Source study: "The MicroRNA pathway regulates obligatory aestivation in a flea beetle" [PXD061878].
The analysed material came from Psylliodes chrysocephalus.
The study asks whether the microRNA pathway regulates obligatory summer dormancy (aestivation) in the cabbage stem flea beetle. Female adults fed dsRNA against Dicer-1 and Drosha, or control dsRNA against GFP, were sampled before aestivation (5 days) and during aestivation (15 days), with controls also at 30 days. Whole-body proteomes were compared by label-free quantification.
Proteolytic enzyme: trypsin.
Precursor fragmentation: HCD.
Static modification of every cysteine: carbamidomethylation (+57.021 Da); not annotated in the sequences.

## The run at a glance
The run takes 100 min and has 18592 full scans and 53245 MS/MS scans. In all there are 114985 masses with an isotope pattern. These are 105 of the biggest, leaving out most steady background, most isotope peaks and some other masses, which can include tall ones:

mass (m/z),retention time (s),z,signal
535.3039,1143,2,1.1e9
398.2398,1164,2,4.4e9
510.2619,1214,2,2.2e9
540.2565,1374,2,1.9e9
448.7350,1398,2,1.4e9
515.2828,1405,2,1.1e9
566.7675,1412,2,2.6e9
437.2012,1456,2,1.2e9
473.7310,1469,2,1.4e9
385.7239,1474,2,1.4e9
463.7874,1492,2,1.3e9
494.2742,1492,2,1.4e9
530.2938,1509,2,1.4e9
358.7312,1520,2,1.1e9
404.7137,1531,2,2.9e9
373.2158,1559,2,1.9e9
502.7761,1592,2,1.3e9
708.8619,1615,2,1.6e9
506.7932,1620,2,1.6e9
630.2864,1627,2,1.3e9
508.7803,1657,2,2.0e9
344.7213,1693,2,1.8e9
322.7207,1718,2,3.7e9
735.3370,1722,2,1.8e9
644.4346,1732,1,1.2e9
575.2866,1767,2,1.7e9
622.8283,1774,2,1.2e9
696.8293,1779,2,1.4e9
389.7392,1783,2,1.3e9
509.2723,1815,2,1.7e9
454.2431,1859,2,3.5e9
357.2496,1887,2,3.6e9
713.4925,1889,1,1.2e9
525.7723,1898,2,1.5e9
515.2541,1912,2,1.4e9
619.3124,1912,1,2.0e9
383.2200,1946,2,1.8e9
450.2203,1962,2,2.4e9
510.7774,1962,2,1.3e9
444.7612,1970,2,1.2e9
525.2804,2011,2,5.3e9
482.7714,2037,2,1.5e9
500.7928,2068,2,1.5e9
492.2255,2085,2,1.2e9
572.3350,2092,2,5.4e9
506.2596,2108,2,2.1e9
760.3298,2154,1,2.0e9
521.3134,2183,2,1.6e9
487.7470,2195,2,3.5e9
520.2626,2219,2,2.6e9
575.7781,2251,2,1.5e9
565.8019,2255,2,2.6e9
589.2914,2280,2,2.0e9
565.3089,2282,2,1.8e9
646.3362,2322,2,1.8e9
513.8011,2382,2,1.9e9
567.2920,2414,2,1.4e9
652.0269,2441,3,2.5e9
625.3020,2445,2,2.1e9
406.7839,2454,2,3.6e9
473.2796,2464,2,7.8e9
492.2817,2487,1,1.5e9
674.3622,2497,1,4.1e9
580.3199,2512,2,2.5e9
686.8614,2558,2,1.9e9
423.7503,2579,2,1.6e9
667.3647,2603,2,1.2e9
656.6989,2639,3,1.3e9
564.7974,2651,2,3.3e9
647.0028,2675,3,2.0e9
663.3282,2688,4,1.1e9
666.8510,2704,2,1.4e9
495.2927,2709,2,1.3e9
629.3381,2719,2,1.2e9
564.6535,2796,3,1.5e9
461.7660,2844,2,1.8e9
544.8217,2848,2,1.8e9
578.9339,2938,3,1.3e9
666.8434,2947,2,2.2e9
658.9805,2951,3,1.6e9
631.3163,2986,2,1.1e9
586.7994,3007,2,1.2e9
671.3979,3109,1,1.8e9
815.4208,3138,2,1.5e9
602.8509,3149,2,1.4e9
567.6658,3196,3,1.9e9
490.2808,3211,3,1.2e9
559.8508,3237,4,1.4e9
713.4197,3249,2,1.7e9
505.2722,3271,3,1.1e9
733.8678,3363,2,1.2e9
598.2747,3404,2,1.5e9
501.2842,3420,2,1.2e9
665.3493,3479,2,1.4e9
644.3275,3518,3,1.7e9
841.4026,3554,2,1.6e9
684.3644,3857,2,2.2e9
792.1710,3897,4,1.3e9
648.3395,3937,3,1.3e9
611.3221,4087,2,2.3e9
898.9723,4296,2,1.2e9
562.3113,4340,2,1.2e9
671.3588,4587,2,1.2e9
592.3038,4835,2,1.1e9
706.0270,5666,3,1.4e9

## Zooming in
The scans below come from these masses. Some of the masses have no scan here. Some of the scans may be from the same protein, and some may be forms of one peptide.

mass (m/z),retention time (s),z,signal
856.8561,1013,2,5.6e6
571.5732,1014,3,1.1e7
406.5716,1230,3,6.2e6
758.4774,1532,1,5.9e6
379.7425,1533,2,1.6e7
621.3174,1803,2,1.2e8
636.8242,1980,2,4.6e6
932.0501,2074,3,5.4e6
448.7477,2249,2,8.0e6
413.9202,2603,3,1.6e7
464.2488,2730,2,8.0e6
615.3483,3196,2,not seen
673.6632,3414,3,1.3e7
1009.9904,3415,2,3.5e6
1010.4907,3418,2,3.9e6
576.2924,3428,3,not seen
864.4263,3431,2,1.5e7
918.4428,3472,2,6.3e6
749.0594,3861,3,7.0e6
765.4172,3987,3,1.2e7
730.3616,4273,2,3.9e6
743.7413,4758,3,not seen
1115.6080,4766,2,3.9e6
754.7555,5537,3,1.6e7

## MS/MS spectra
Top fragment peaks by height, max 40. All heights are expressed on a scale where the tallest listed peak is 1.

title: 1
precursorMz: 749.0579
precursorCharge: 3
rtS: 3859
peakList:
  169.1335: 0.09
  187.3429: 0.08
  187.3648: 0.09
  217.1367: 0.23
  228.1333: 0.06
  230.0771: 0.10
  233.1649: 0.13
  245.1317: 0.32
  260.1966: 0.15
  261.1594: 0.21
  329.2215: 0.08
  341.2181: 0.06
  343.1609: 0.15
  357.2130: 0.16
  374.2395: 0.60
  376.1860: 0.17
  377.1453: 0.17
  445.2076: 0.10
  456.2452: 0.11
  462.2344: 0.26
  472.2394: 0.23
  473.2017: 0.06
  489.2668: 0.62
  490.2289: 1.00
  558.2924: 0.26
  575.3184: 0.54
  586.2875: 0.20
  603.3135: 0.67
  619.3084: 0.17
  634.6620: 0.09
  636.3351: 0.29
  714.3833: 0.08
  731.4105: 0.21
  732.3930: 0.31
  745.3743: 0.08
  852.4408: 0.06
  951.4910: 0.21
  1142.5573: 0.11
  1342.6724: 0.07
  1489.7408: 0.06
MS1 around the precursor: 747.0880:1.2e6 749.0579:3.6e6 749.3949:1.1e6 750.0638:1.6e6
Candidates:
1) IMVPTTIFSISSQVNHVTDR (high, 90%)
From: ER lumen protein-retaining receptor (PSYICH_LOCUS10250, A0A9P0CWA3)
Ion assignments: a2 = 217.1367; b2 = 245.1317; y17 3+ = 634.6620; y13 2+ = 745.3743; y15 2+ = 852.4408; y17 2+ = 951.4910; y10 = 1142.5573; y12 = 1342.6724; y13 = 1489.7408

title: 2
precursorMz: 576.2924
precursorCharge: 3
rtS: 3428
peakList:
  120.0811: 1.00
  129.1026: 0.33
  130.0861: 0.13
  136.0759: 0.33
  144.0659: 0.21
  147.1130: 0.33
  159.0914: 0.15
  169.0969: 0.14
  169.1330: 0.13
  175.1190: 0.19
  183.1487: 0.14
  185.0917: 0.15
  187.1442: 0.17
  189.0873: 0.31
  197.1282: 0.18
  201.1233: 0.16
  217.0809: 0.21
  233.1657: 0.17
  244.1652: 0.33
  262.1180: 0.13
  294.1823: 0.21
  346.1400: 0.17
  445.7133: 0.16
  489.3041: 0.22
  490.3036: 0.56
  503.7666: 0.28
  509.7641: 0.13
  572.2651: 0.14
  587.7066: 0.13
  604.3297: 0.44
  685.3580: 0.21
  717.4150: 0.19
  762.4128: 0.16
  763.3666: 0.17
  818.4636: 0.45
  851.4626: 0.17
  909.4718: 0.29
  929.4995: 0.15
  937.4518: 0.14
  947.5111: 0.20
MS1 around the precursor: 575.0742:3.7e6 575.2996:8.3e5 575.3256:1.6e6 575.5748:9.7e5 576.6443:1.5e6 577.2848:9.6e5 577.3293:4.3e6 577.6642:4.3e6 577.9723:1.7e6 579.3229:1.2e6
Candidates:
1) DTFTSNIETIDTGAIK via the M+1 peak (high, 90%)
From: Elongation factor 1-delta (PSYICH_LOCUS4409, A0A9P0CMZ4)
Ion assignments: imm(F) = 120.0811; y1-H2O = 129.1026; y1-NH3 = 130.0861; y1 = 147.1130; a2 = 189.0873; b2 = 217.0809; b3-H2O = 346.1400; y5 = 489.3041; y6 = 604.3297; y7 = 717.4150; y8 = 818.4636; y9-H2O = 929.4995; y9 = 947.5111

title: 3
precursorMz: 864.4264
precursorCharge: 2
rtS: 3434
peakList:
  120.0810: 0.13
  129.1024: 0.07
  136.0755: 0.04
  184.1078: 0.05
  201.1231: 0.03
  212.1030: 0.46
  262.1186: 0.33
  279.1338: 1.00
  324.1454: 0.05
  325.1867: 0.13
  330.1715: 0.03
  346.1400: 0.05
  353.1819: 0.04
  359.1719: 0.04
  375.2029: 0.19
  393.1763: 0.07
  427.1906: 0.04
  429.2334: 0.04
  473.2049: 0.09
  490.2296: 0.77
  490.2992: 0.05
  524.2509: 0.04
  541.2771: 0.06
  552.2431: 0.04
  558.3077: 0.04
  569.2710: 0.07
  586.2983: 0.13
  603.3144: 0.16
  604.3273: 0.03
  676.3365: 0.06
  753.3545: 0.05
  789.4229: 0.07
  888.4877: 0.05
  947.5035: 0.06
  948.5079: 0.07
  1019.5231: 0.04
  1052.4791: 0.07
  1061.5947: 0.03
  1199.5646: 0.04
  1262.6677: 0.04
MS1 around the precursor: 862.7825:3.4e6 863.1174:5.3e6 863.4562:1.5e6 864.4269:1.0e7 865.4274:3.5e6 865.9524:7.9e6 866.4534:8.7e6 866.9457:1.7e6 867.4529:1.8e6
Candidates:
1) DTFTSN[+0.9840]IETIDTGAIK via the M+1 peak (low, 60%)
From: Elongation factor 1-delta (PSYICH_LOCUS4409, A0A9P0CMZ4), if the peptide is right
Ion assignments: imm(F) = 120.0810; y1-H2O = 129.1024; b3-H2O = 346.1400; y6 = 604.3273; y9 = 947.5035; y9 13C = 948.5079; y12 = 1262.6677

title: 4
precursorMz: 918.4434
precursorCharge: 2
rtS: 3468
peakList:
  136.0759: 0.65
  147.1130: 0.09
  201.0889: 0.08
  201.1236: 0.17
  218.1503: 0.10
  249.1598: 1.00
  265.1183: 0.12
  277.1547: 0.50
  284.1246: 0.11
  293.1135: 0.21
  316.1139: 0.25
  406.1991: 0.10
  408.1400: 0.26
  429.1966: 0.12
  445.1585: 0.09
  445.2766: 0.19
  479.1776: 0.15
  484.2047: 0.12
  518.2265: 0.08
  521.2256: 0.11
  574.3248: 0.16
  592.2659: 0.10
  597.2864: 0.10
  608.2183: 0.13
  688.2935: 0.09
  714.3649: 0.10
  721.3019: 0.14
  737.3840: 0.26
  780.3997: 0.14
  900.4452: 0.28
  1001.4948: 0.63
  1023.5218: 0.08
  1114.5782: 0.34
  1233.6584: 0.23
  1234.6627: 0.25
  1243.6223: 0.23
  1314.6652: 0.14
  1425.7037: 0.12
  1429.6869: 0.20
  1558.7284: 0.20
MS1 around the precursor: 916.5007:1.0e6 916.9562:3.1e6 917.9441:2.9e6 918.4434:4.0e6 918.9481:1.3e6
Candidates:
1) IYEDAEITYYENLAK via the M+1 peak (very high, 99%)
From: Elongation factor 1-delta (PSYICH_LOCUS4409, A0A9P0CMZ4)
Ion assignments: imm(Y) = 136.0759; y1 = 147.1130; internal-AE = 201.0889; y2-NH3 = 201.1236; y2 = 218.1503; a2 = 249.1598; internal-TY = 265.1183; b2 = 277.1547; internal-YE = 293.1135; internal-EDA = 316.1139; b3 = 406.1991; internal-YED = 408.1400; internal-DAEI = 429.1966; internal-EDAE = 445.1585; y4 = 445.2766; internal-YEDA = 479.1776; b4 = 521.2256; y5 = 574.3248; b5 = 592.2659; b6 = 721.3019; y6 = 737.3840; y7 = 900.4452; y8 = 1001.4948; y9 = 1114.5782; y10 = 1243.6223; y11 = 1314.6652; y12 = 1429.6869; y13 = 1558.7284

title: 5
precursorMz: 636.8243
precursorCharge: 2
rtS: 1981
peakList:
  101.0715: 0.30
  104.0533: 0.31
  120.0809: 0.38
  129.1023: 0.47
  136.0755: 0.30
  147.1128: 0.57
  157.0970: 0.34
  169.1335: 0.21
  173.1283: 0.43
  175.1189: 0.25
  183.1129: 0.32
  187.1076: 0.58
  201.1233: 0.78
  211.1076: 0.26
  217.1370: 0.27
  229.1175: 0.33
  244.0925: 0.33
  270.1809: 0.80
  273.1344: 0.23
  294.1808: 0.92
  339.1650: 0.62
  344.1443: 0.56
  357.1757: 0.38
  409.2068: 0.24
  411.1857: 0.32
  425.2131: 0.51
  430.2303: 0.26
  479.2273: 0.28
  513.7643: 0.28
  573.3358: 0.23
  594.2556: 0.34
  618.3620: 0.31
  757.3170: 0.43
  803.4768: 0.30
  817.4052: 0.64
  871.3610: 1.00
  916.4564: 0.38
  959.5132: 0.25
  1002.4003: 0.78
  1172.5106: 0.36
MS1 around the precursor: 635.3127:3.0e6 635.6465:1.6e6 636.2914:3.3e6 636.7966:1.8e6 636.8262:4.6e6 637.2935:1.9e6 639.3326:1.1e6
Candidates:
1) EVQVDEADIVR (very high, 99%)
From: Ku domain-containing protein (PSYICH_LOCUS2976, A0A9P0G8Q2)
Ion assignments: imm(Q) = 101.0715; y1 = 175.1189; a2 = 201.1233; b2-H2O = 211.1076; b2 = 229.1175; b3-H2O = 339.1650; internal-VDE = 344.1443; b3 = 357.1757; y7 2+ = 409.2068; y9-H2O 2+ = 513.7643; y5 = 573.3358; y7 = 817.4052
Probable co-eluting peptide: VGLMNYDNSMK [z=2] - y1 = 147.1128; b2 = 157.0970; b3 = 270.1809; y4 = 479.2273; y5 = 594.2556; y6 = 757.3170; y7 = 871.3610; y8 = 1002.4003; y10 = 1172.5106

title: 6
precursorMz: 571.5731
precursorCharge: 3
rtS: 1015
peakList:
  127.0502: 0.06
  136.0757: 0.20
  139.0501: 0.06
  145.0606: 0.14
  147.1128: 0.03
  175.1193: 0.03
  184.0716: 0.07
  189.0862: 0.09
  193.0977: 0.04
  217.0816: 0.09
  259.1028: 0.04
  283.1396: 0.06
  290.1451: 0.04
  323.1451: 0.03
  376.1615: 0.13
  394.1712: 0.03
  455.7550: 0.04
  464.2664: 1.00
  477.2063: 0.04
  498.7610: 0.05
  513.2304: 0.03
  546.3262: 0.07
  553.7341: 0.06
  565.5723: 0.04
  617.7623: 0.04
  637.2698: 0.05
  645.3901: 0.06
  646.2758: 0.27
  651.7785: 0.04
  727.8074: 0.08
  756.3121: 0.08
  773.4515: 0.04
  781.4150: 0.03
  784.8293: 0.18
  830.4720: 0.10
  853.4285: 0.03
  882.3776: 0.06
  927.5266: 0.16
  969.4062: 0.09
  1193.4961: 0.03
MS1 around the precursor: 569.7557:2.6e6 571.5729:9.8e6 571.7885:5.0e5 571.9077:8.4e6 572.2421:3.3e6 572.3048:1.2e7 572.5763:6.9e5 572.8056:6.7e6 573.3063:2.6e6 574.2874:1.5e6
Candidates:
1) GSGGYGGAHSGGYQTHGY (very high, 99%)
From: Uncharacterized protein (PSYICH_LOCUS12751, A0A9P0D3B8)
Ion assignments: b2-H2O = 127.0502; imm(Y) = 136.0757; b2 = 145.0606; b3-H2O = 184.0716; b4 = 259.1028; internal-GGAH = 323.1451; y3 = 376.1615; y4 = 477.2063; y10 2+ = 553.7341; precursor-H2O 3+ = 565.5723; y12 2+ = 617.7623; y13-H2O 2+ = 637.2698; y13 2+ = 646.2758; y14 2+ = 727.8074; y15 2+ = 756.3121; y16 2+ = 784.8293; y8 = 882.3776; y9 = 969.4062

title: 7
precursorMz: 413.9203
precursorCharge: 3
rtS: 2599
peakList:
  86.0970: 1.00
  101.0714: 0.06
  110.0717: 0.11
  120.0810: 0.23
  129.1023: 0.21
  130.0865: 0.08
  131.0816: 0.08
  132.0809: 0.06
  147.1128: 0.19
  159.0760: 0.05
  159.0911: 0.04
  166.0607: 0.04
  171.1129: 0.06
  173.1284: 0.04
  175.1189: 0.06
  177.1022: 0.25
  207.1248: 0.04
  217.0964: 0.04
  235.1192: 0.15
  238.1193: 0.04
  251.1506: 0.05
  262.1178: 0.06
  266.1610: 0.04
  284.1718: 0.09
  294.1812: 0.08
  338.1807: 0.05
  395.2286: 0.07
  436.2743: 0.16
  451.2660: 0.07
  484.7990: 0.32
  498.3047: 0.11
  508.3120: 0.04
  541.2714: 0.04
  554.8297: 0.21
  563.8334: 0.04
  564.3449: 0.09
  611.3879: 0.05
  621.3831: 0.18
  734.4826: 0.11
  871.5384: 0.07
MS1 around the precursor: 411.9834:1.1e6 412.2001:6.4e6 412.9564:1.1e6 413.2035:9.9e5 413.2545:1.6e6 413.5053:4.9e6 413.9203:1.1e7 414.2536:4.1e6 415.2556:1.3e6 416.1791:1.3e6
Candidates:
1) IGTPHLLITFK (very high, 99%)
From: Ku domain-containing protein (PSYICH_LOCUS2976, A0A9P0G8Q2)
Ion assignments: imm(L/I) = 86.0970; imm(H) = 110.0717; imm(F) = 120.0810; y1-H2O = 129.1023; y1-NH3 = 130.0865; internal-GT-CO = 131.0816; y1 = 147.1128; internal-GT = 159.0760; b2 = 171.1129; internal-PH-CO = 207.1248; internal-PH = 235.1192; internal-HL = 251.1506; y2 = 294.1812; y3 = 395.2286; y7 2+ = 436.2743; y8 2+ = 484.7990; y4 = 508.3120; y10-H2O 2+ = 554.8297; y10 2+ = 563.8334; y6 = 734.4826; y7 = 871.5384

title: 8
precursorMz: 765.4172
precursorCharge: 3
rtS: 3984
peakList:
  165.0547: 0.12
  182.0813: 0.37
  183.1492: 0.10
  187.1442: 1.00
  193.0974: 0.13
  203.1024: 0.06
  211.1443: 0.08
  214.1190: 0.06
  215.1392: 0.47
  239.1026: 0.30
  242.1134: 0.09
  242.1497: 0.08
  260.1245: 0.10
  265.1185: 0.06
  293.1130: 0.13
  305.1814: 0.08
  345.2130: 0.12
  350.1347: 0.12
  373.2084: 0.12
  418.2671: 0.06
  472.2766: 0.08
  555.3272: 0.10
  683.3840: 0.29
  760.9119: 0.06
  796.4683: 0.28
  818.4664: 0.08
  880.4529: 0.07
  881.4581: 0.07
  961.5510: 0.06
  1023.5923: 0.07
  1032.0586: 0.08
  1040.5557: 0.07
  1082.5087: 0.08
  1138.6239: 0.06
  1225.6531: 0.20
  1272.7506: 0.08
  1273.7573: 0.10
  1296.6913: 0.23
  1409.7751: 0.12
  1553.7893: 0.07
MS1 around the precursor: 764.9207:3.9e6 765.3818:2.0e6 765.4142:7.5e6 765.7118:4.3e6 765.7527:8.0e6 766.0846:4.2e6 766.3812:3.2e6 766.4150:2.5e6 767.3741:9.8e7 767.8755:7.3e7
Candidates:
1) TIVNDTLQLASDNIIGAHLSAK (very high, 99%)
From: Enoyl reductase (ER) domain-containing protein (PSYICH_LOCUS15516, A0A9P0D6D8)
Ion assignments: a2 = 187.1442; internal-VN = 214.1190; b2 = 215.1392; internal-LQ = 242.1497; y3 = 305.1814; y4 = 418.2671; y5 = 555.3272; y7 = 683.3840; y15-NH3 2+ = 760.9119; y8 = 796.4683; y10 = 1023.5923; y20 2+ = 1040.5557; y11 = 1138.6239; y12 = 1225.6531; y13 = 1296.6913; y14 = 1409.7751

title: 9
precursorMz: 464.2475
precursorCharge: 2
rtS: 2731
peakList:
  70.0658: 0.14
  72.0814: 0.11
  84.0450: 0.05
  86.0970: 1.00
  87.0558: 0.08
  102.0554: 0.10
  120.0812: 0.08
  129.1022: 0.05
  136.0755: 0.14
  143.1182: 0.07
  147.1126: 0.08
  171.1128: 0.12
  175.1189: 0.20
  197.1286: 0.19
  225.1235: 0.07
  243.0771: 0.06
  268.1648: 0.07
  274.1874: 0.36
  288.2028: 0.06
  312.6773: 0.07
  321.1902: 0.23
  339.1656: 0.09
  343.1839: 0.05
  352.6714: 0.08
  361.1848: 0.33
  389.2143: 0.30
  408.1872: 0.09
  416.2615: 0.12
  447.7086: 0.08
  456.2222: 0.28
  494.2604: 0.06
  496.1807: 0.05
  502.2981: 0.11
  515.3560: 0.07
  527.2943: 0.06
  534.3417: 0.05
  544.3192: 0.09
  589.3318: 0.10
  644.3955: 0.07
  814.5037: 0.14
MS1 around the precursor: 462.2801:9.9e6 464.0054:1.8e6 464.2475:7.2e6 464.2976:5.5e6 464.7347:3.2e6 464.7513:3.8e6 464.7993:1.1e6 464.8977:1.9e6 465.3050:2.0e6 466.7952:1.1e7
Candidates:
1) [-17.0265]-QLNSIDVR (very high, 99%)
From: Elongation factor 1-delta (PSYICH_LOCUS4409, A0A9P0CMZ4)
Ion assignments: imm(V) = 72.0814; a1 = 84.0450; imm(L/I) = 86.0970; imm(N) = 87.0558; y1 = 175.1189; a2 = 197.1286; b2 = 225.1235; y2 = 274.1874; b3 = 339.1656; y6-H2O 2+ = 343.1839; y3 = 389.2143; b4-H2O = 408.1872; y4 = 502.2981; y5 = 589.3318

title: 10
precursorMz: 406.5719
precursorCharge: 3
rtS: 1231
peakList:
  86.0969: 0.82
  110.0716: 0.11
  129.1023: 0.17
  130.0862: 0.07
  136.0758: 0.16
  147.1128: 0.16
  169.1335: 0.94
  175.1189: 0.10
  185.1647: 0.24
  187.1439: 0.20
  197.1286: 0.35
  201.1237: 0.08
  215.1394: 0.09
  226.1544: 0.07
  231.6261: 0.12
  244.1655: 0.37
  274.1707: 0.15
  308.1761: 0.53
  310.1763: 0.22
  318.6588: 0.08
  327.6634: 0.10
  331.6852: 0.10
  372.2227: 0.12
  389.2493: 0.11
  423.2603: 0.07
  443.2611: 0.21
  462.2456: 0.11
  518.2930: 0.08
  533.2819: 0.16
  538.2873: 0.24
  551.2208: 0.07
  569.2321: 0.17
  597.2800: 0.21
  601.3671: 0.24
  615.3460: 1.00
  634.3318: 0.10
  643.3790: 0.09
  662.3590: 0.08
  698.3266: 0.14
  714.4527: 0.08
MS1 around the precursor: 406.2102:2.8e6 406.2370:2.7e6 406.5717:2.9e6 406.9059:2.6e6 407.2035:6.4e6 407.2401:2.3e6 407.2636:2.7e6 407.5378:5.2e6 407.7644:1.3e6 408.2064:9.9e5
Candidates:
1) PVHQISIAGAPK (very high, 99%)
From: Elongation factor 1-delta (PSYICH_LOCUS4409, A0A9P0CMZ4)
Ion assignments: imm(L/I) = 86.0969; imm(H) = 110.0716; y1-H2O = 129.1023; y1-NH3 = 130.0862; y1 = 147.1128; a2 = 169.1335; b2 = 197.1286; internal-IS = 201.1237; y2-H2O = 226.1544; b4 2+ = 231.6261; y2 = 244.1655; b6 2+ = 331.6852; y4 = 372.2227; y5 = 443.2611; b4 = 462.2456; y7 = 643.3790; b6 = 662.3590

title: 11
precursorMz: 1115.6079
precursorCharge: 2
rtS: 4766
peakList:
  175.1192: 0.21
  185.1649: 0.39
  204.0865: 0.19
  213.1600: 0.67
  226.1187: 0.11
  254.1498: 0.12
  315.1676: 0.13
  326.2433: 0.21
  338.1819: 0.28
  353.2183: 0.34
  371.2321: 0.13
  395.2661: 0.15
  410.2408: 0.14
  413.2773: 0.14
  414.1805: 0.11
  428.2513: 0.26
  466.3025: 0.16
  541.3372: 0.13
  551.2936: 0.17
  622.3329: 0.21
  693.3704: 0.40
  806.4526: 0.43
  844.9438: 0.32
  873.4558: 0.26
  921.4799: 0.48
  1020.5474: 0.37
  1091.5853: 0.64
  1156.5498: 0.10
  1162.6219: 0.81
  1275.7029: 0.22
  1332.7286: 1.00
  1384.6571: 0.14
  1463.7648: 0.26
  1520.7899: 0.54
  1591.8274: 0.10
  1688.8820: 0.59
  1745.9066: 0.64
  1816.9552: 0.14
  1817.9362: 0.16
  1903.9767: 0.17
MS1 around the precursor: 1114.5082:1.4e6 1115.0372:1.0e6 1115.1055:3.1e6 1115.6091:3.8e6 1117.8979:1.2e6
Candidates:
1) VIISAGPAGMGLAAVDIAANVYR via the M+1 peak (very high, 99%)
From: Enoyl reductase (ER) domain-containing protein (PSYICH_LOCUS15516, A0A9P0D6D8)
Ion assignments: y1 = 175.1192; a2 = 185.1649; b2 = 213.1600; internal-AGP = 226.1187; b3 = 326.2433; y2 = 338.1819; b4-H2O = 395.2661; b4 = 413.2773; internal-PAGMG = 414.1805; b5-H2O = 466.3025; b6 = 541.3372; y4 = 551.2936; y5 = 622.3329; y6 = 693.3704; y7 = 806.4526; y17 2+ = 844.9438; y18 2+ = 873.4558; y8 = 921.4799; y9 = 1020.5474; y10 = 1091.5853; y11 = 1162.6219; y12 = 1275.7029; y13 = 1332.7286; y14 = 1463.7648; y15 = 1520.7899; y16 = 1591.8274; y17 = 1688.8820; y18 = 1745.9066; y19 = 1816.9552; y20 = 1903.9767

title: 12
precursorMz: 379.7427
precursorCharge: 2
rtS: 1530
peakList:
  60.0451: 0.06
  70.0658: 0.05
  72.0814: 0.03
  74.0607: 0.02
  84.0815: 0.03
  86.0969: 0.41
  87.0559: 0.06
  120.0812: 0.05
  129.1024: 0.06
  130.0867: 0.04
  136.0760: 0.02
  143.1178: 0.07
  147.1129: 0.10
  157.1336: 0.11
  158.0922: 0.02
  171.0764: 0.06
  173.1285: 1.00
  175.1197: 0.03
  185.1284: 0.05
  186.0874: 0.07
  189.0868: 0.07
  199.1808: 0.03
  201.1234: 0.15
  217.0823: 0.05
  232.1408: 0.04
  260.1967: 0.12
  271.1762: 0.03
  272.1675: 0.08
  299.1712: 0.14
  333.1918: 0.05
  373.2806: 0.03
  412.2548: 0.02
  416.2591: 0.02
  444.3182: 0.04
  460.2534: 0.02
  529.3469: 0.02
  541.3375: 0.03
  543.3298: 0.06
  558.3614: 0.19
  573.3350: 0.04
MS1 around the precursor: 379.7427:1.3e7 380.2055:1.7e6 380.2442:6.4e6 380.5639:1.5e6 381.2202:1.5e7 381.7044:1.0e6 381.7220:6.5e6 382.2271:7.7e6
Candidates:
1) SLNAIIK (very high, 99%)
From: Elongation factor 1-delta (PSYICH_LOCUS4409, A0A9P0CMZ4)
Ion assignments: a1 = 60.0451; imm(K-NH3) = 84.0815; imm(L/I) = 86.0969; imm(N) = 87.0559; y1-H2O = 129.1024; y1-NH3 = 130.0867; y1 = 147.1129; internal-AI-CO = 157.1336; internal-NA-CO = 158.0922; a2 = 173.1285; internal-AI = 185.1284; internal-NA = 186.0874; b2 = 201.1234; y2 = 260.1967; internal-LNA = 299.1712; y3 = 373.2806; internal-LNAI = 412.2548; y4 = 444.3182; y5-NH3 = 541.3375; y5 = 558.3614

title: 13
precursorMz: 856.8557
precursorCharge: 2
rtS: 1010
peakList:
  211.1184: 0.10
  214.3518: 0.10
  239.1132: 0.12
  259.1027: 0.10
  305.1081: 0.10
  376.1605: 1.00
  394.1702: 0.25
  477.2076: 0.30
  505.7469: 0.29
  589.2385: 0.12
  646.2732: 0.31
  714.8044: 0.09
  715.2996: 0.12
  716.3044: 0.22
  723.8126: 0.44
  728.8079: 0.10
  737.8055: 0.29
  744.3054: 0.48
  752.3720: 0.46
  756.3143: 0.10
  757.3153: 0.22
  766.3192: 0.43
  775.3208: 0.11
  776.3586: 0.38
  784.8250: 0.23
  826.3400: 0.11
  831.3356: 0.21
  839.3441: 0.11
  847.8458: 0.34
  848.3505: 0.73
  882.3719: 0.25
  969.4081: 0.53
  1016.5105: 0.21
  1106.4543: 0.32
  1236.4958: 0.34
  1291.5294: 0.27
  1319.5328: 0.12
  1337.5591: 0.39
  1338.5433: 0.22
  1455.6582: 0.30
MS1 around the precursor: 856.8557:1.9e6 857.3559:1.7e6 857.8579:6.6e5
The same neutral mass as scan 6, in a different charge state and at about the same time. Shared peaks include scan 6's b4, y3, y4, y8, y9, y13 2+, y15 2+ and y16 2+.
Candidates:
1) GSGGYGGAHSGGYQTHGY (very high, 99%)
From: Uncharacterized protein (PSYICH_LOCUS12751, A0A9P0D3B8)
Ion assignments: internal-TH-CO = 211.1184; internal-TH = 239.1132; b4 = 259.1027; y3 = 376.1605; y4 = 477.2076; b8-H2O = 589.2385; y13 2+ = 646.2732; a9 = 716.3044; b16-H2O 2+ = 728.8079; b16 2+ = 737.8055; b9 = 744.3054; y15 2+ = 756.3143; b17-H2O 2+ = 757.3153; b17 2+ = 766.3192; y16 2+ = 784.8250; b10 = 831.3356; precursor-H2O 2+ = 847.8458; precursor-NH3 2+ = 848.3505; y8 = 882.3719; y9 = 969.4081; y10 = 1106.4543; b14 = 1236.4958; y13 = 1291.5294; b15-H2O = 1319.5328; b15 = 1337.5591

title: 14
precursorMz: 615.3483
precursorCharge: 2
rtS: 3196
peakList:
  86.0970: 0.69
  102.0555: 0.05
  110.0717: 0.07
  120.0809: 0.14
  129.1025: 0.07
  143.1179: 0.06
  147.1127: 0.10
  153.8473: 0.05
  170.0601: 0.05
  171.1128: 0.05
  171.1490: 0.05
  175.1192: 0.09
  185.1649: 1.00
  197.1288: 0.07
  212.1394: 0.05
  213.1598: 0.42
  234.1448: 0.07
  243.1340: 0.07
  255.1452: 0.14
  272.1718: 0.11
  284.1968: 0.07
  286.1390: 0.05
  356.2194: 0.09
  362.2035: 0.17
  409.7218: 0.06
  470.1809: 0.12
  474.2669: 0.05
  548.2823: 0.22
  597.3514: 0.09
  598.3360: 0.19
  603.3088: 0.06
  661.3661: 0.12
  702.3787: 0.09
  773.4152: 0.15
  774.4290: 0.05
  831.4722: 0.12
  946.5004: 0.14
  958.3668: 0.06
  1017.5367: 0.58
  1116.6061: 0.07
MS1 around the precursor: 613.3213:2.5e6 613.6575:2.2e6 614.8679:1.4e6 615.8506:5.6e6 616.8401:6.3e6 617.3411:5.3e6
Candidates:
1) IVADGLLWGASK (very high, 99%)
From: Elongation factor 1-delta (PSYICH_LOCUS4409, A0A9P0CMZ4)
Ion assignments: imm(L/I) = 86.0970; y1-H2O = 129.1025; internal-VA-CO = 143.1179; y1 = 147.1127; internal-VA = 171.1128; a2 = 185.1649; b2 = 213.1598; y2 = 234.1448; b3 = 284.1968; internal-VAD = 286.1390; y4 = 362.2035; y5 = 548.2823; y6 = 661.3661; y8 = 831.4722; y9 = 946.5004; y10 = 1017.5367; y11 = 1116.6061

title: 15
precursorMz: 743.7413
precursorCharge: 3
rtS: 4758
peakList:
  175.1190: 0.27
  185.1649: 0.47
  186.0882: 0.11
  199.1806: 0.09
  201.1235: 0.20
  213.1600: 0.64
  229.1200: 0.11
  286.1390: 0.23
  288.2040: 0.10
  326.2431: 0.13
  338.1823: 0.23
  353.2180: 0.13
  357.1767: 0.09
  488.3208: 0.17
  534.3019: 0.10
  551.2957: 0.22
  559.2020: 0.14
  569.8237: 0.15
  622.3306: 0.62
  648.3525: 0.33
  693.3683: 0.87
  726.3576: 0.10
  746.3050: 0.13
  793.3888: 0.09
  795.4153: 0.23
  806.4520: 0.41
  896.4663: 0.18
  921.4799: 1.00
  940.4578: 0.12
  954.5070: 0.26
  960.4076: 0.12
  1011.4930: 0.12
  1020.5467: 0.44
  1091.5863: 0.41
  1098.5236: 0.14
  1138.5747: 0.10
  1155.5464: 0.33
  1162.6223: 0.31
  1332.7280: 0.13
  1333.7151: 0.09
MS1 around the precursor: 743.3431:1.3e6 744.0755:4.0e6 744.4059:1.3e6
Candidates:
1) VIISAGPAGMGLAAVDIAANVYR (very high, 99%)
From: Enoyl reductase (ER) domain-containing protein (PSYICH_LOCUS15516, A0A9P0D6D8)
Ion assignments: y1 = 175.1190; a2 = 185.1649; internal-AN = 186.0882; internal-IS = 201.1235; b2 = 213.1600; internal-DI = 229.1200; internal-AVD = 286.1390; b3 = 326.2431; y2 = 338.1823; internal-AAVD = 357.1767; y4 = 551.2957; y5 = 622.3306; y6 = 693.3683; y7 = 806.4520; y8 = 921.4799; b11 = 954.5070; y9 = 1020.5467; y10 = 1091.5863; y11 = 1162.6223; y13 = 1332.7280

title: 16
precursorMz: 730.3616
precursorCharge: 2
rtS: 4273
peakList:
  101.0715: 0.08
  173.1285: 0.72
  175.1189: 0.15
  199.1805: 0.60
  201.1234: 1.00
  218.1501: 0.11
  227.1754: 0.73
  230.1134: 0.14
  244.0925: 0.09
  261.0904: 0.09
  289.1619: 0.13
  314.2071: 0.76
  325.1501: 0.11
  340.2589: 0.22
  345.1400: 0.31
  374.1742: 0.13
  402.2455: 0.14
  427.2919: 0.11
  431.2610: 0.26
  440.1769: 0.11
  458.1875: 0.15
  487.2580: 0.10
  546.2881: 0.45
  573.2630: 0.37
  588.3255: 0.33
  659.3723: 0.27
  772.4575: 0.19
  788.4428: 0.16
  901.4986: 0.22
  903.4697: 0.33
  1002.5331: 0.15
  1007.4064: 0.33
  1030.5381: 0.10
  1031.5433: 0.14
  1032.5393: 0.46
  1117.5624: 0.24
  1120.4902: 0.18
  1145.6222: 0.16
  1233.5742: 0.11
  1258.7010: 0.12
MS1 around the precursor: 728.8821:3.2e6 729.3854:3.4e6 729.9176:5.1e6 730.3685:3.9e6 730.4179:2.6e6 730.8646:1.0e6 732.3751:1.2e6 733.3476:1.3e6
Candidates:
1) [+42.0106]-ATQDVDSIWLNR (very high, 99%)
From: Elongation factor 1-delta (PSYICH_LOCUS4409, A0A9P0CMZ4)
Ion assignments: imm(Q) = 101.0715; y1 = 175.1189; y2 = 289.1619; b3-H2O = 325.1501; y3 = 402.2455; b4-H2O = 440.1769; b4 = 458.1875; y4 = 588.3255; y6 = 788.4428; y7 = 903.4697; y8 = 1002.5331; y9 = 1117.5624
Probable co-eluting peptide: ILLLGDFDPEGDR [z=2] - b2 = 227.1754; b3 = 340.2589; y5 = 573.2630; b7 = 772.4575; y9 = 1007.4064; y10 = 1120.4902; y11 = 1233.5742

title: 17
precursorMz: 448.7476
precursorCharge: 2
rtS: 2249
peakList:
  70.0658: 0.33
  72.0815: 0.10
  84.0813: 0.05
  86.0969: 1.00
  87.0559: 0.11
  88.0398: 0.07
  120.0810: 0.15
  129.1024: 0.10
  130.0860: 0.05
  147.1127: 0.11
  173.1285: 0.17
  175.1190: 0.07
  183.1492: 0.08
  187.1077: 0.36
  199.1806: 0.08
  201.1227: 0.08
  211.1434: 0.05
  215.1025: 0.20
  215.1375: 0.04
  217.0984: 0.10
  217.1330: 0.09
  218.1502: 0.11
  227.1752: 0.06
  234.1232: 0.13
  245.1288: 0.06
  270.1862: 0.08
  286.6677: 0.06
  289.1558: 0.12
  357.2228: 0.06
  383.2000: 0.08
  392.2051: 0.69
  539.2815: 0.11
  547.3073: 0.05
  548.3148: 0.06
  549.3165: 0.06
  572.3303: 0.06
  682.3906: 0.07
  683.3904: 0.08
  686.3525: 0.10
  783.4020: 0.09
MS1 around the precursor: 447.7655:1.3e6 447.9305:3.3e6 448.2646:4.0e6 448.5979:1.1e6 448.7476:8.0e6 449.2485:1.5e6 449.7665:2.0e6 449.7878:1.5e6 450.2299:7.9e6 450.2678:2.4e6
Candidates:
1) IPFTFGSK (high, 95%)
From: Ku domain-containing protein (PSYICH_LOCUS2976, A0A9P0G8Q2)
Ion assignments: imm(P) = 70.0658; imm(K-NH3) = 84.0813; imm(L/I) = 86.0969; imm(F) = 120.0810; y1-H2O = 129.1024; y1-NH3 = 130.0860; y1 = 147.1127; a2 = 183.1492; b2 = 211.1434; internal-PF-CO = 217.1330; internal-PF = 245.1288; y7-H2O 2+ = 383.2000; y7 2+ = 392.2051; y5 = 539.2815; y6 = 686.3525; y7 = 783.4020

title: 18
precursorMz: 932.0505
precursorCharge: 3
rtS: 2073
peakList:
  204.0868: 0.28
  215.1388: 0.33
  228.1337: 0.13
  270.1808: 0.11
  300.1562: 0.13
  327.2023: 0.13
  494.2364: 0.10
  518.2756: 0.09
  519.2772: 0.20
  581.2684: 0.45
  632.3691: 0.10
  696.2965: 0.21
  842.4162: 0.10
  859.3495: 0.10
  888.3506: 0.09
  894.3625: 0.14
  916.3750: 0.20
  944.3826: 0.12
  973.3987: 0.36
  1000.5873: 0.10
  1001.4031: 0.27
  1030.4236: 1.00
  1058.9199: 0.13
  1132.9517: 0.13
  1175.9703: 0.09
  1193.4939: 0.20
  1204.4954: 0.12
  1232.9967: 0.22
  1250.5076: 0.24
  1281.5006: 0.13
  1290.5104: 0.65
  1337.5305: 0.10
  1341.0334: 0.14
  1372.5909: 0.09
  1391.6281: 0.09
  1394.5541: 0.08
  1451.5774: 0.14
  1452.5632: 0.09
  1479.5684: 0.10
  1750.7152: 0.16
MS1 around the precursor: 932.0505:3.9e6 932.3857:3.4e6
Candidates:
1) LTN[+0.9840]GGSFDGGHGGGGAGGSGYGGGYDSGFDR (very high, 98%)
From: Uncharacterized protein (PSYICH_LOCUS12751, A0A9P0D3B8)
Ion assignments: b2 = 215.1388; y4 = 494.2364; y5 = 581.2684; y6 = 696.2965; y7 = 859.3495; y8 = 916.3750; y21 2+ = 944.3826; y9 = 973.3987; y23 2+ = 1001.4031; y10 = 1030.4236; y24 2+ = 1058.9199; y26 2+ = 1175.9703; y11 = 1193.4939; y27 2+ = 1204.4954; y28 2+ = 1232.9967; y12 = 1250.5076; y29-H2O 2+ = 1281.5006; y29 2+ = 1290.5104; y13 = 1337.5305; y30 2+ = 1341.0334; y14 = 1394.5541; y15 = 1451.5774; y20 = 1750.7152

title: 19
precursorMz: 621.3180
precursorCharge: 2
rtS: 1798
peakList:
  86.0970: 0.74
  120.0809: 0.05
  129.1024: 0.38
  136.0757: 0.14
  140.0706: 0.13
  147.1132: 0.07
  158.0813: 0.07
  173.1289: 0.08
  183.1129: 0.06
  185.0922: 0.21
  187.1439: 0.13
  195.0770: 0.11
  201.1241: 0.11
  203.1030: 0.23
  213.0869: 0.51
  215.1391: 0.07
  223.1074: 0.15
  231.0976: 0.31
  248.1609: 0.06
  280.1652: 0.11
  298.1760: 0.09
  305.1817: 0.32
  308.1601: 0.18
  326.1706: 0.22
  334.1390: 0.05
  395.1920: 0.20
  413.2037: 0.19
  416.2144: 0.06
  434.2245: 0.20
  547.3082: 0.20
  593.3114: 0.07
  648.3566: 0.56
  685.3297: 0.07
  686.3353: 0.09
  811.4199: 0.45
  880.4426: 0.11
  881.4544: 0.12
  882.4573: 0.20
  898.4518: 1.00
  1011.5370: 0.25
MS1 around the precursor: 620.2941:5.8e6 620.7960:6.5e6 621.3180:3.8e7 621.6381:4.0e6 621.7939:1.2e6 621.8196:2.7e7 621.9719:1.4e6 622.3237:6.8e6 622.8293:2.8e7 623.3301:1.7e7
Candidates:
1) ETISYTLEGTK (moderate, 75%)
Ion assignments: imm(L/I) = 86.0970; y1-H2O = 129.1024; imm(Y) = 136.0757; y1 = 147.1132; internal-IS-CO = 173.1289; internal-IS-H2O = 183.1129; internal-TI-CO = 187.1439; internal-IS = 201.1241; a2 = 203.1030; b2-H2O = 213.0869; internal-TI = 215.1391; b2 = 231.0976; y2 = 248.1609; y3 = 305.1817; b3-H2O = 326.1706; b4-H2O = 413.2037; y4-H2O = 416.2144; y4 = 434.2245; y5 = 547.3082; y6 = 648.3566; y7 = 811.4199; y8-H2O = 880.4426; y8 = 898.4518; y9 = 1011.5370

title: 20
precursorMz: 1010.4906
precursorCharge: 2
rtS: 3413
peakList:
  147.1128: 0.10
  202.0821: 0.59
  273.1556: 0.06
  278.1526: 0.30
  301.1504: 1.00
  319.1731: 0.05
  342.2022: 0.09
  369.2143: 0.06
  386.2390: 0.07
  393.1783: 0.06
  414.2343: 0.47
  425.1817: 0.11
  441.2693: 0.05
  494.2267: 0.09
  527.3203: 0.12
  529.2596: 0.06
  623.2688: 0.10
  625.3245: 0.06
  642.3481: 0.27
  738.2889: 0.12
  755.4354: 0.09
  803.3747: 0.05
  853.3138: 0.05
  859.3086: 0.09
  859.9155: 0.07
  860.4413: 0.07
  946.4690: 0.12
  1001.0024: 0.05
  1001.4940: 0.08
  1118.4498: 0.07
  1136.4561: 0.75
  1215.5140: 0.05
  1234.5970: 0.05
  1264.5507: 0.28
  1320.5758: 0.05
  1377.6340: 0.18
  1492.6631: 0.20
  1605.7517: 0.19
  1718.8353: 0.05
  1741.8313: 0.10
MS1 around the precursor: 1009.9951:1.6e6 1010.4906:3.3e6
Candidates:
1) SNVILDIKPWDDETDMK via the M+1 peak (very high, 99%)
From: Elongation factor 1-delta (PSYICH_LOCUS4409, A0A9P0CMZ4)
Ion assignments: y1 = 147.1128; b2 = 202.0821; a3 = 273.1556; y2 = 278.1526; b3 = 301.1504; internal-ILD = 342.2022; a4 = 386.2390; y3 = 393.1783; b4 = 414.2343; internal-VILD = 441.2693; y4 = 494.2267; b5 = 527.3203; y5 = 623.2688; b6-NH3 = 625.3245; b6 = 642.3481; y6 = 738.2889; b7 = 755.4354; y13 2+ = 803.3747; y7 = 853.3138; y14 2+ = 859.9155; y9-H2O = 1118.4498; y9 = 1136.4561; y10 = 1264.5507; y11 = 1377.6340; y12 = 1492.6631; y13 = 1605.7517; y14 = 1718.8353; b15 = 1741.8313

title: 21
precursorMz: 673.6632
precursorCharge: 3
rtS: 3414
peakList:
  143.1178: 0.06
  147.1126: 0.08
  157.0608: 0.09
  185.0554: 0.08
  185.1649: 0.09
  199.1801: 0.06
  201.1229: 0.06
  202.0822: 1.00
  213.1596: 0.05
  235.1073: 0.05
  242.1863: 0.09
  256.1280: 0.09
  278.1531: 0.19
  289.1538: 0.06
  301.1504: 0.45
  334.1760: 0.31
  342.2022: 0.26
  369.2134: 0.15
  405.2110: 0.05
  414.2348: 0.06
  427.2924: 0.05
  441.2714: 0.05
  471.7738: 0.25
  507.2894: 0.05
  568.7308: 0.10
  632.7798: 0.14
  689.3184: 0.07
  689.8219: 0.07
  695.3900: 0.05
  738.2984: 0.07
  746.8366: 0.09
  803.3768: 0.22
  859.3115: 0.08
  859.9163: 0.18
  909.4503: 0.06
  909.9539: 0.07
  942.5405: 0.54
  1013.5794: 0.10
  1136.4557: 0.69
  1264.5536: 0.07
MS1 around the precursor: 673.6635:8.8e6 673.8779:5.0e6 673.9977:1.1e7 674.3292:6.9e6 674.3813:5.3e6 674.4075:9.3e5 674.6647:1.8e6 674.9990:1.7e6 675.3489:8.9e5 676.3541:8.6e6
Candidates:
1) SNVILDIKPWDDETDMK (very high, 99%)
From: Elongation factor 1-delta (PSYICH_LOCUS4409, A0A9P0CMZ4)
Ion assignments: y1 = 147.1126; b2-NH3 = 185.0554; internal-VI-CO = 185.1649; b2 = 202.0822; internal-VI = 213.1596; internal-IK = 242.1863; y2 = 278.1531; b3 = 301.1504; internal-ILD = 342.2022; b4 = 414.2348; internal-VILD = 441.2714; y9 2+ = 568.7308; y10 2+ = 632.7798; y11 2+ = 689.3184; y11 2+ 13C = 689.8219; y6 = 738.2984; y12 2+ = 746.8366; y13 2+ = 803.3768; y14 2+ = 859.9163; y15 2+ = 909.4503; y15 2+ 13C = 909.9539; y9 = 1136.4557; y10 = 1264.5536
Probable co-eluting peptide: GLYAPGQLWLTK [z=2] - b3 = 334.1760; b4 = 405.2110; y8 = 942.5405; y9 = 1013.5794

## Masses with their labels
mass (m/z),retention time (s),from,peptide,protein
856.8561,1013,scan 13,GSGGYGGAHSGGYQTHGY,Uncharacterized protein (A0A9P0D3B8)
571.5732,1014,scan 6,GSGGYGGAHSGGYQTHGY,Uncharacterized protein (A0A9P0D3B8)
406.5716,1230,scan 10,PVHQISIAGAPK,Elongation factor 1-delta (A0A9P0CMZ4)
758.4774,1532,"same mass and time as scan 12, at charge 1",SLNAIIK,Elongation factor 1-delta (A0A9P0CMZ4)
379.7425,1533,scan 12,SLNAIIK,Elongation factor 1-delta (A0A9P0CMZ4)
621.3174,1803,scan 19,ETISYTLEGTK (uncertain),-
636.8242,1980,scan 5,EVQVDEADIVR,Ku domain-containing protein (A0A9P0G8Q2)
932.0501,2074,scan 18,LTN[+0.9840]GGSFDGGHGGGGAGGSGYGGGYDSGFDR,Uncharacterized protein (A0A9P0D3B8)
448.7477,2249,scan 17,IPFTFGSK,Ku domain-containing protein (A0A9P0G8Q2)
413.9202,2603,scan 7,IGTPHLLITFK,Ku domain-containing protein (A0A9P0G8Q2)
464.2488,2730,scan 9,[-17.0265]-QLNSIDVR,Elongation factor 1-delta (A0A9P0CMZ4)
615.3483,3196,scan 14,IVADGLLWGASK,Elongation factor 1-delta (A0A9P0CMZ4)
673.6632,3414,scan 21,SNVILDIKPWDDETDMK,Elongation factor 1-delta (A0A9P0CMZ4)
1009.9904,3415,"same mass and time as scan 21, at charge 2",SNVILDIKPWDDETDMK,Elongation factor 1-delta (A0A9P0CMZ4)
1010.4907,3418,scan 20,SNVILDIKPWDDETDMK via the M+1 peak,Elongation factor 1-delta (A0A9P0CMZ4)
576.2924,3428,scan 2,DTFTSNIETIDTGAIK via the M+1 peak,Elongation factor 1-delta (A0A9P0CMZ4)
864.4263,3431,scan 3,DTFTSN[+0.9840]IETIDTGAIK via the M+1 peak (uncertain),"Elongation factor 1-delta (A0A9P0CMZ4), if the peptide is right"
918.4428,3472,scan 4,IYEDAEITYYENLAK via the M+1 peak,Elongation factor 1-delta (A0A9P0CMZ4)
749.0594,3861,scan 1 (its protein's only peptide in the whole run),IMVPTTIFSISSQVNHVTDR,ER lumen protein-retaining receptor (A0A9P0CWA3) (rests on one peptide)
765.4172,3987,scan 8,TIVNDTLQLASDNIIGAHLSAK,Enoyl reductase (ER) domain-containing protein (A0A9P0D6D8)
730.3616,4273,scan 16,[+42.0106]-ATQDVDSIWLNR,Elongation factor 1-delta (A0A9P0CMZ4)
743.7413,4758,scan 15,VIISAGPAGMGLAAVDIAANVYR,Enoyl reductase (ER) domain-containing protein (A0A9P0D6D8)
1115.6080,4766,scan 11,VIISAGPAGMGLAAVDIAANVYR via the M+1 peak,Enoyl reductase (ER) domain-containing protein (A0A9P0D6D8)
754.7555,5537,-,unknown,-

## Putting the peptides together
- Scans 2, 4, 9, 10, 12, 14, 16, 20 and 21: 8 peptides of Elongation factor 1-delta (PSYICH_LOCUS4409, A0A9P0CMZ4). These scans cover residues 2-13, 15-29, 51-66, 78-92, 105-116, 168-184 and 193-204 of its 253 residues. Scan 3 may belong here too.
- Scans 5, 7 and 17: 3 peptides of Ku domain-containing protein (PSYICH_LOCUS2976, A0A9P0G8Q2). These scans cover residues 204-214, 224-231 and 267-277 of its 495 residues.
- Scans 6, 13 and 18: 2 peptides of Uncharacterized protein (PSYICH_LOCUS12751, A0A9P0D3B8). These scans cover residues 166-196 and 241-258 of its 258 residues.
- Scans 8, 11 and 15: 2 peptides of Enoyl reductase (ER) domain-containing protein (PSYICH_LOCUS15516, A0A9P0D6D8). These scans cover residues 167-189 and 296-317 of its 345 residues.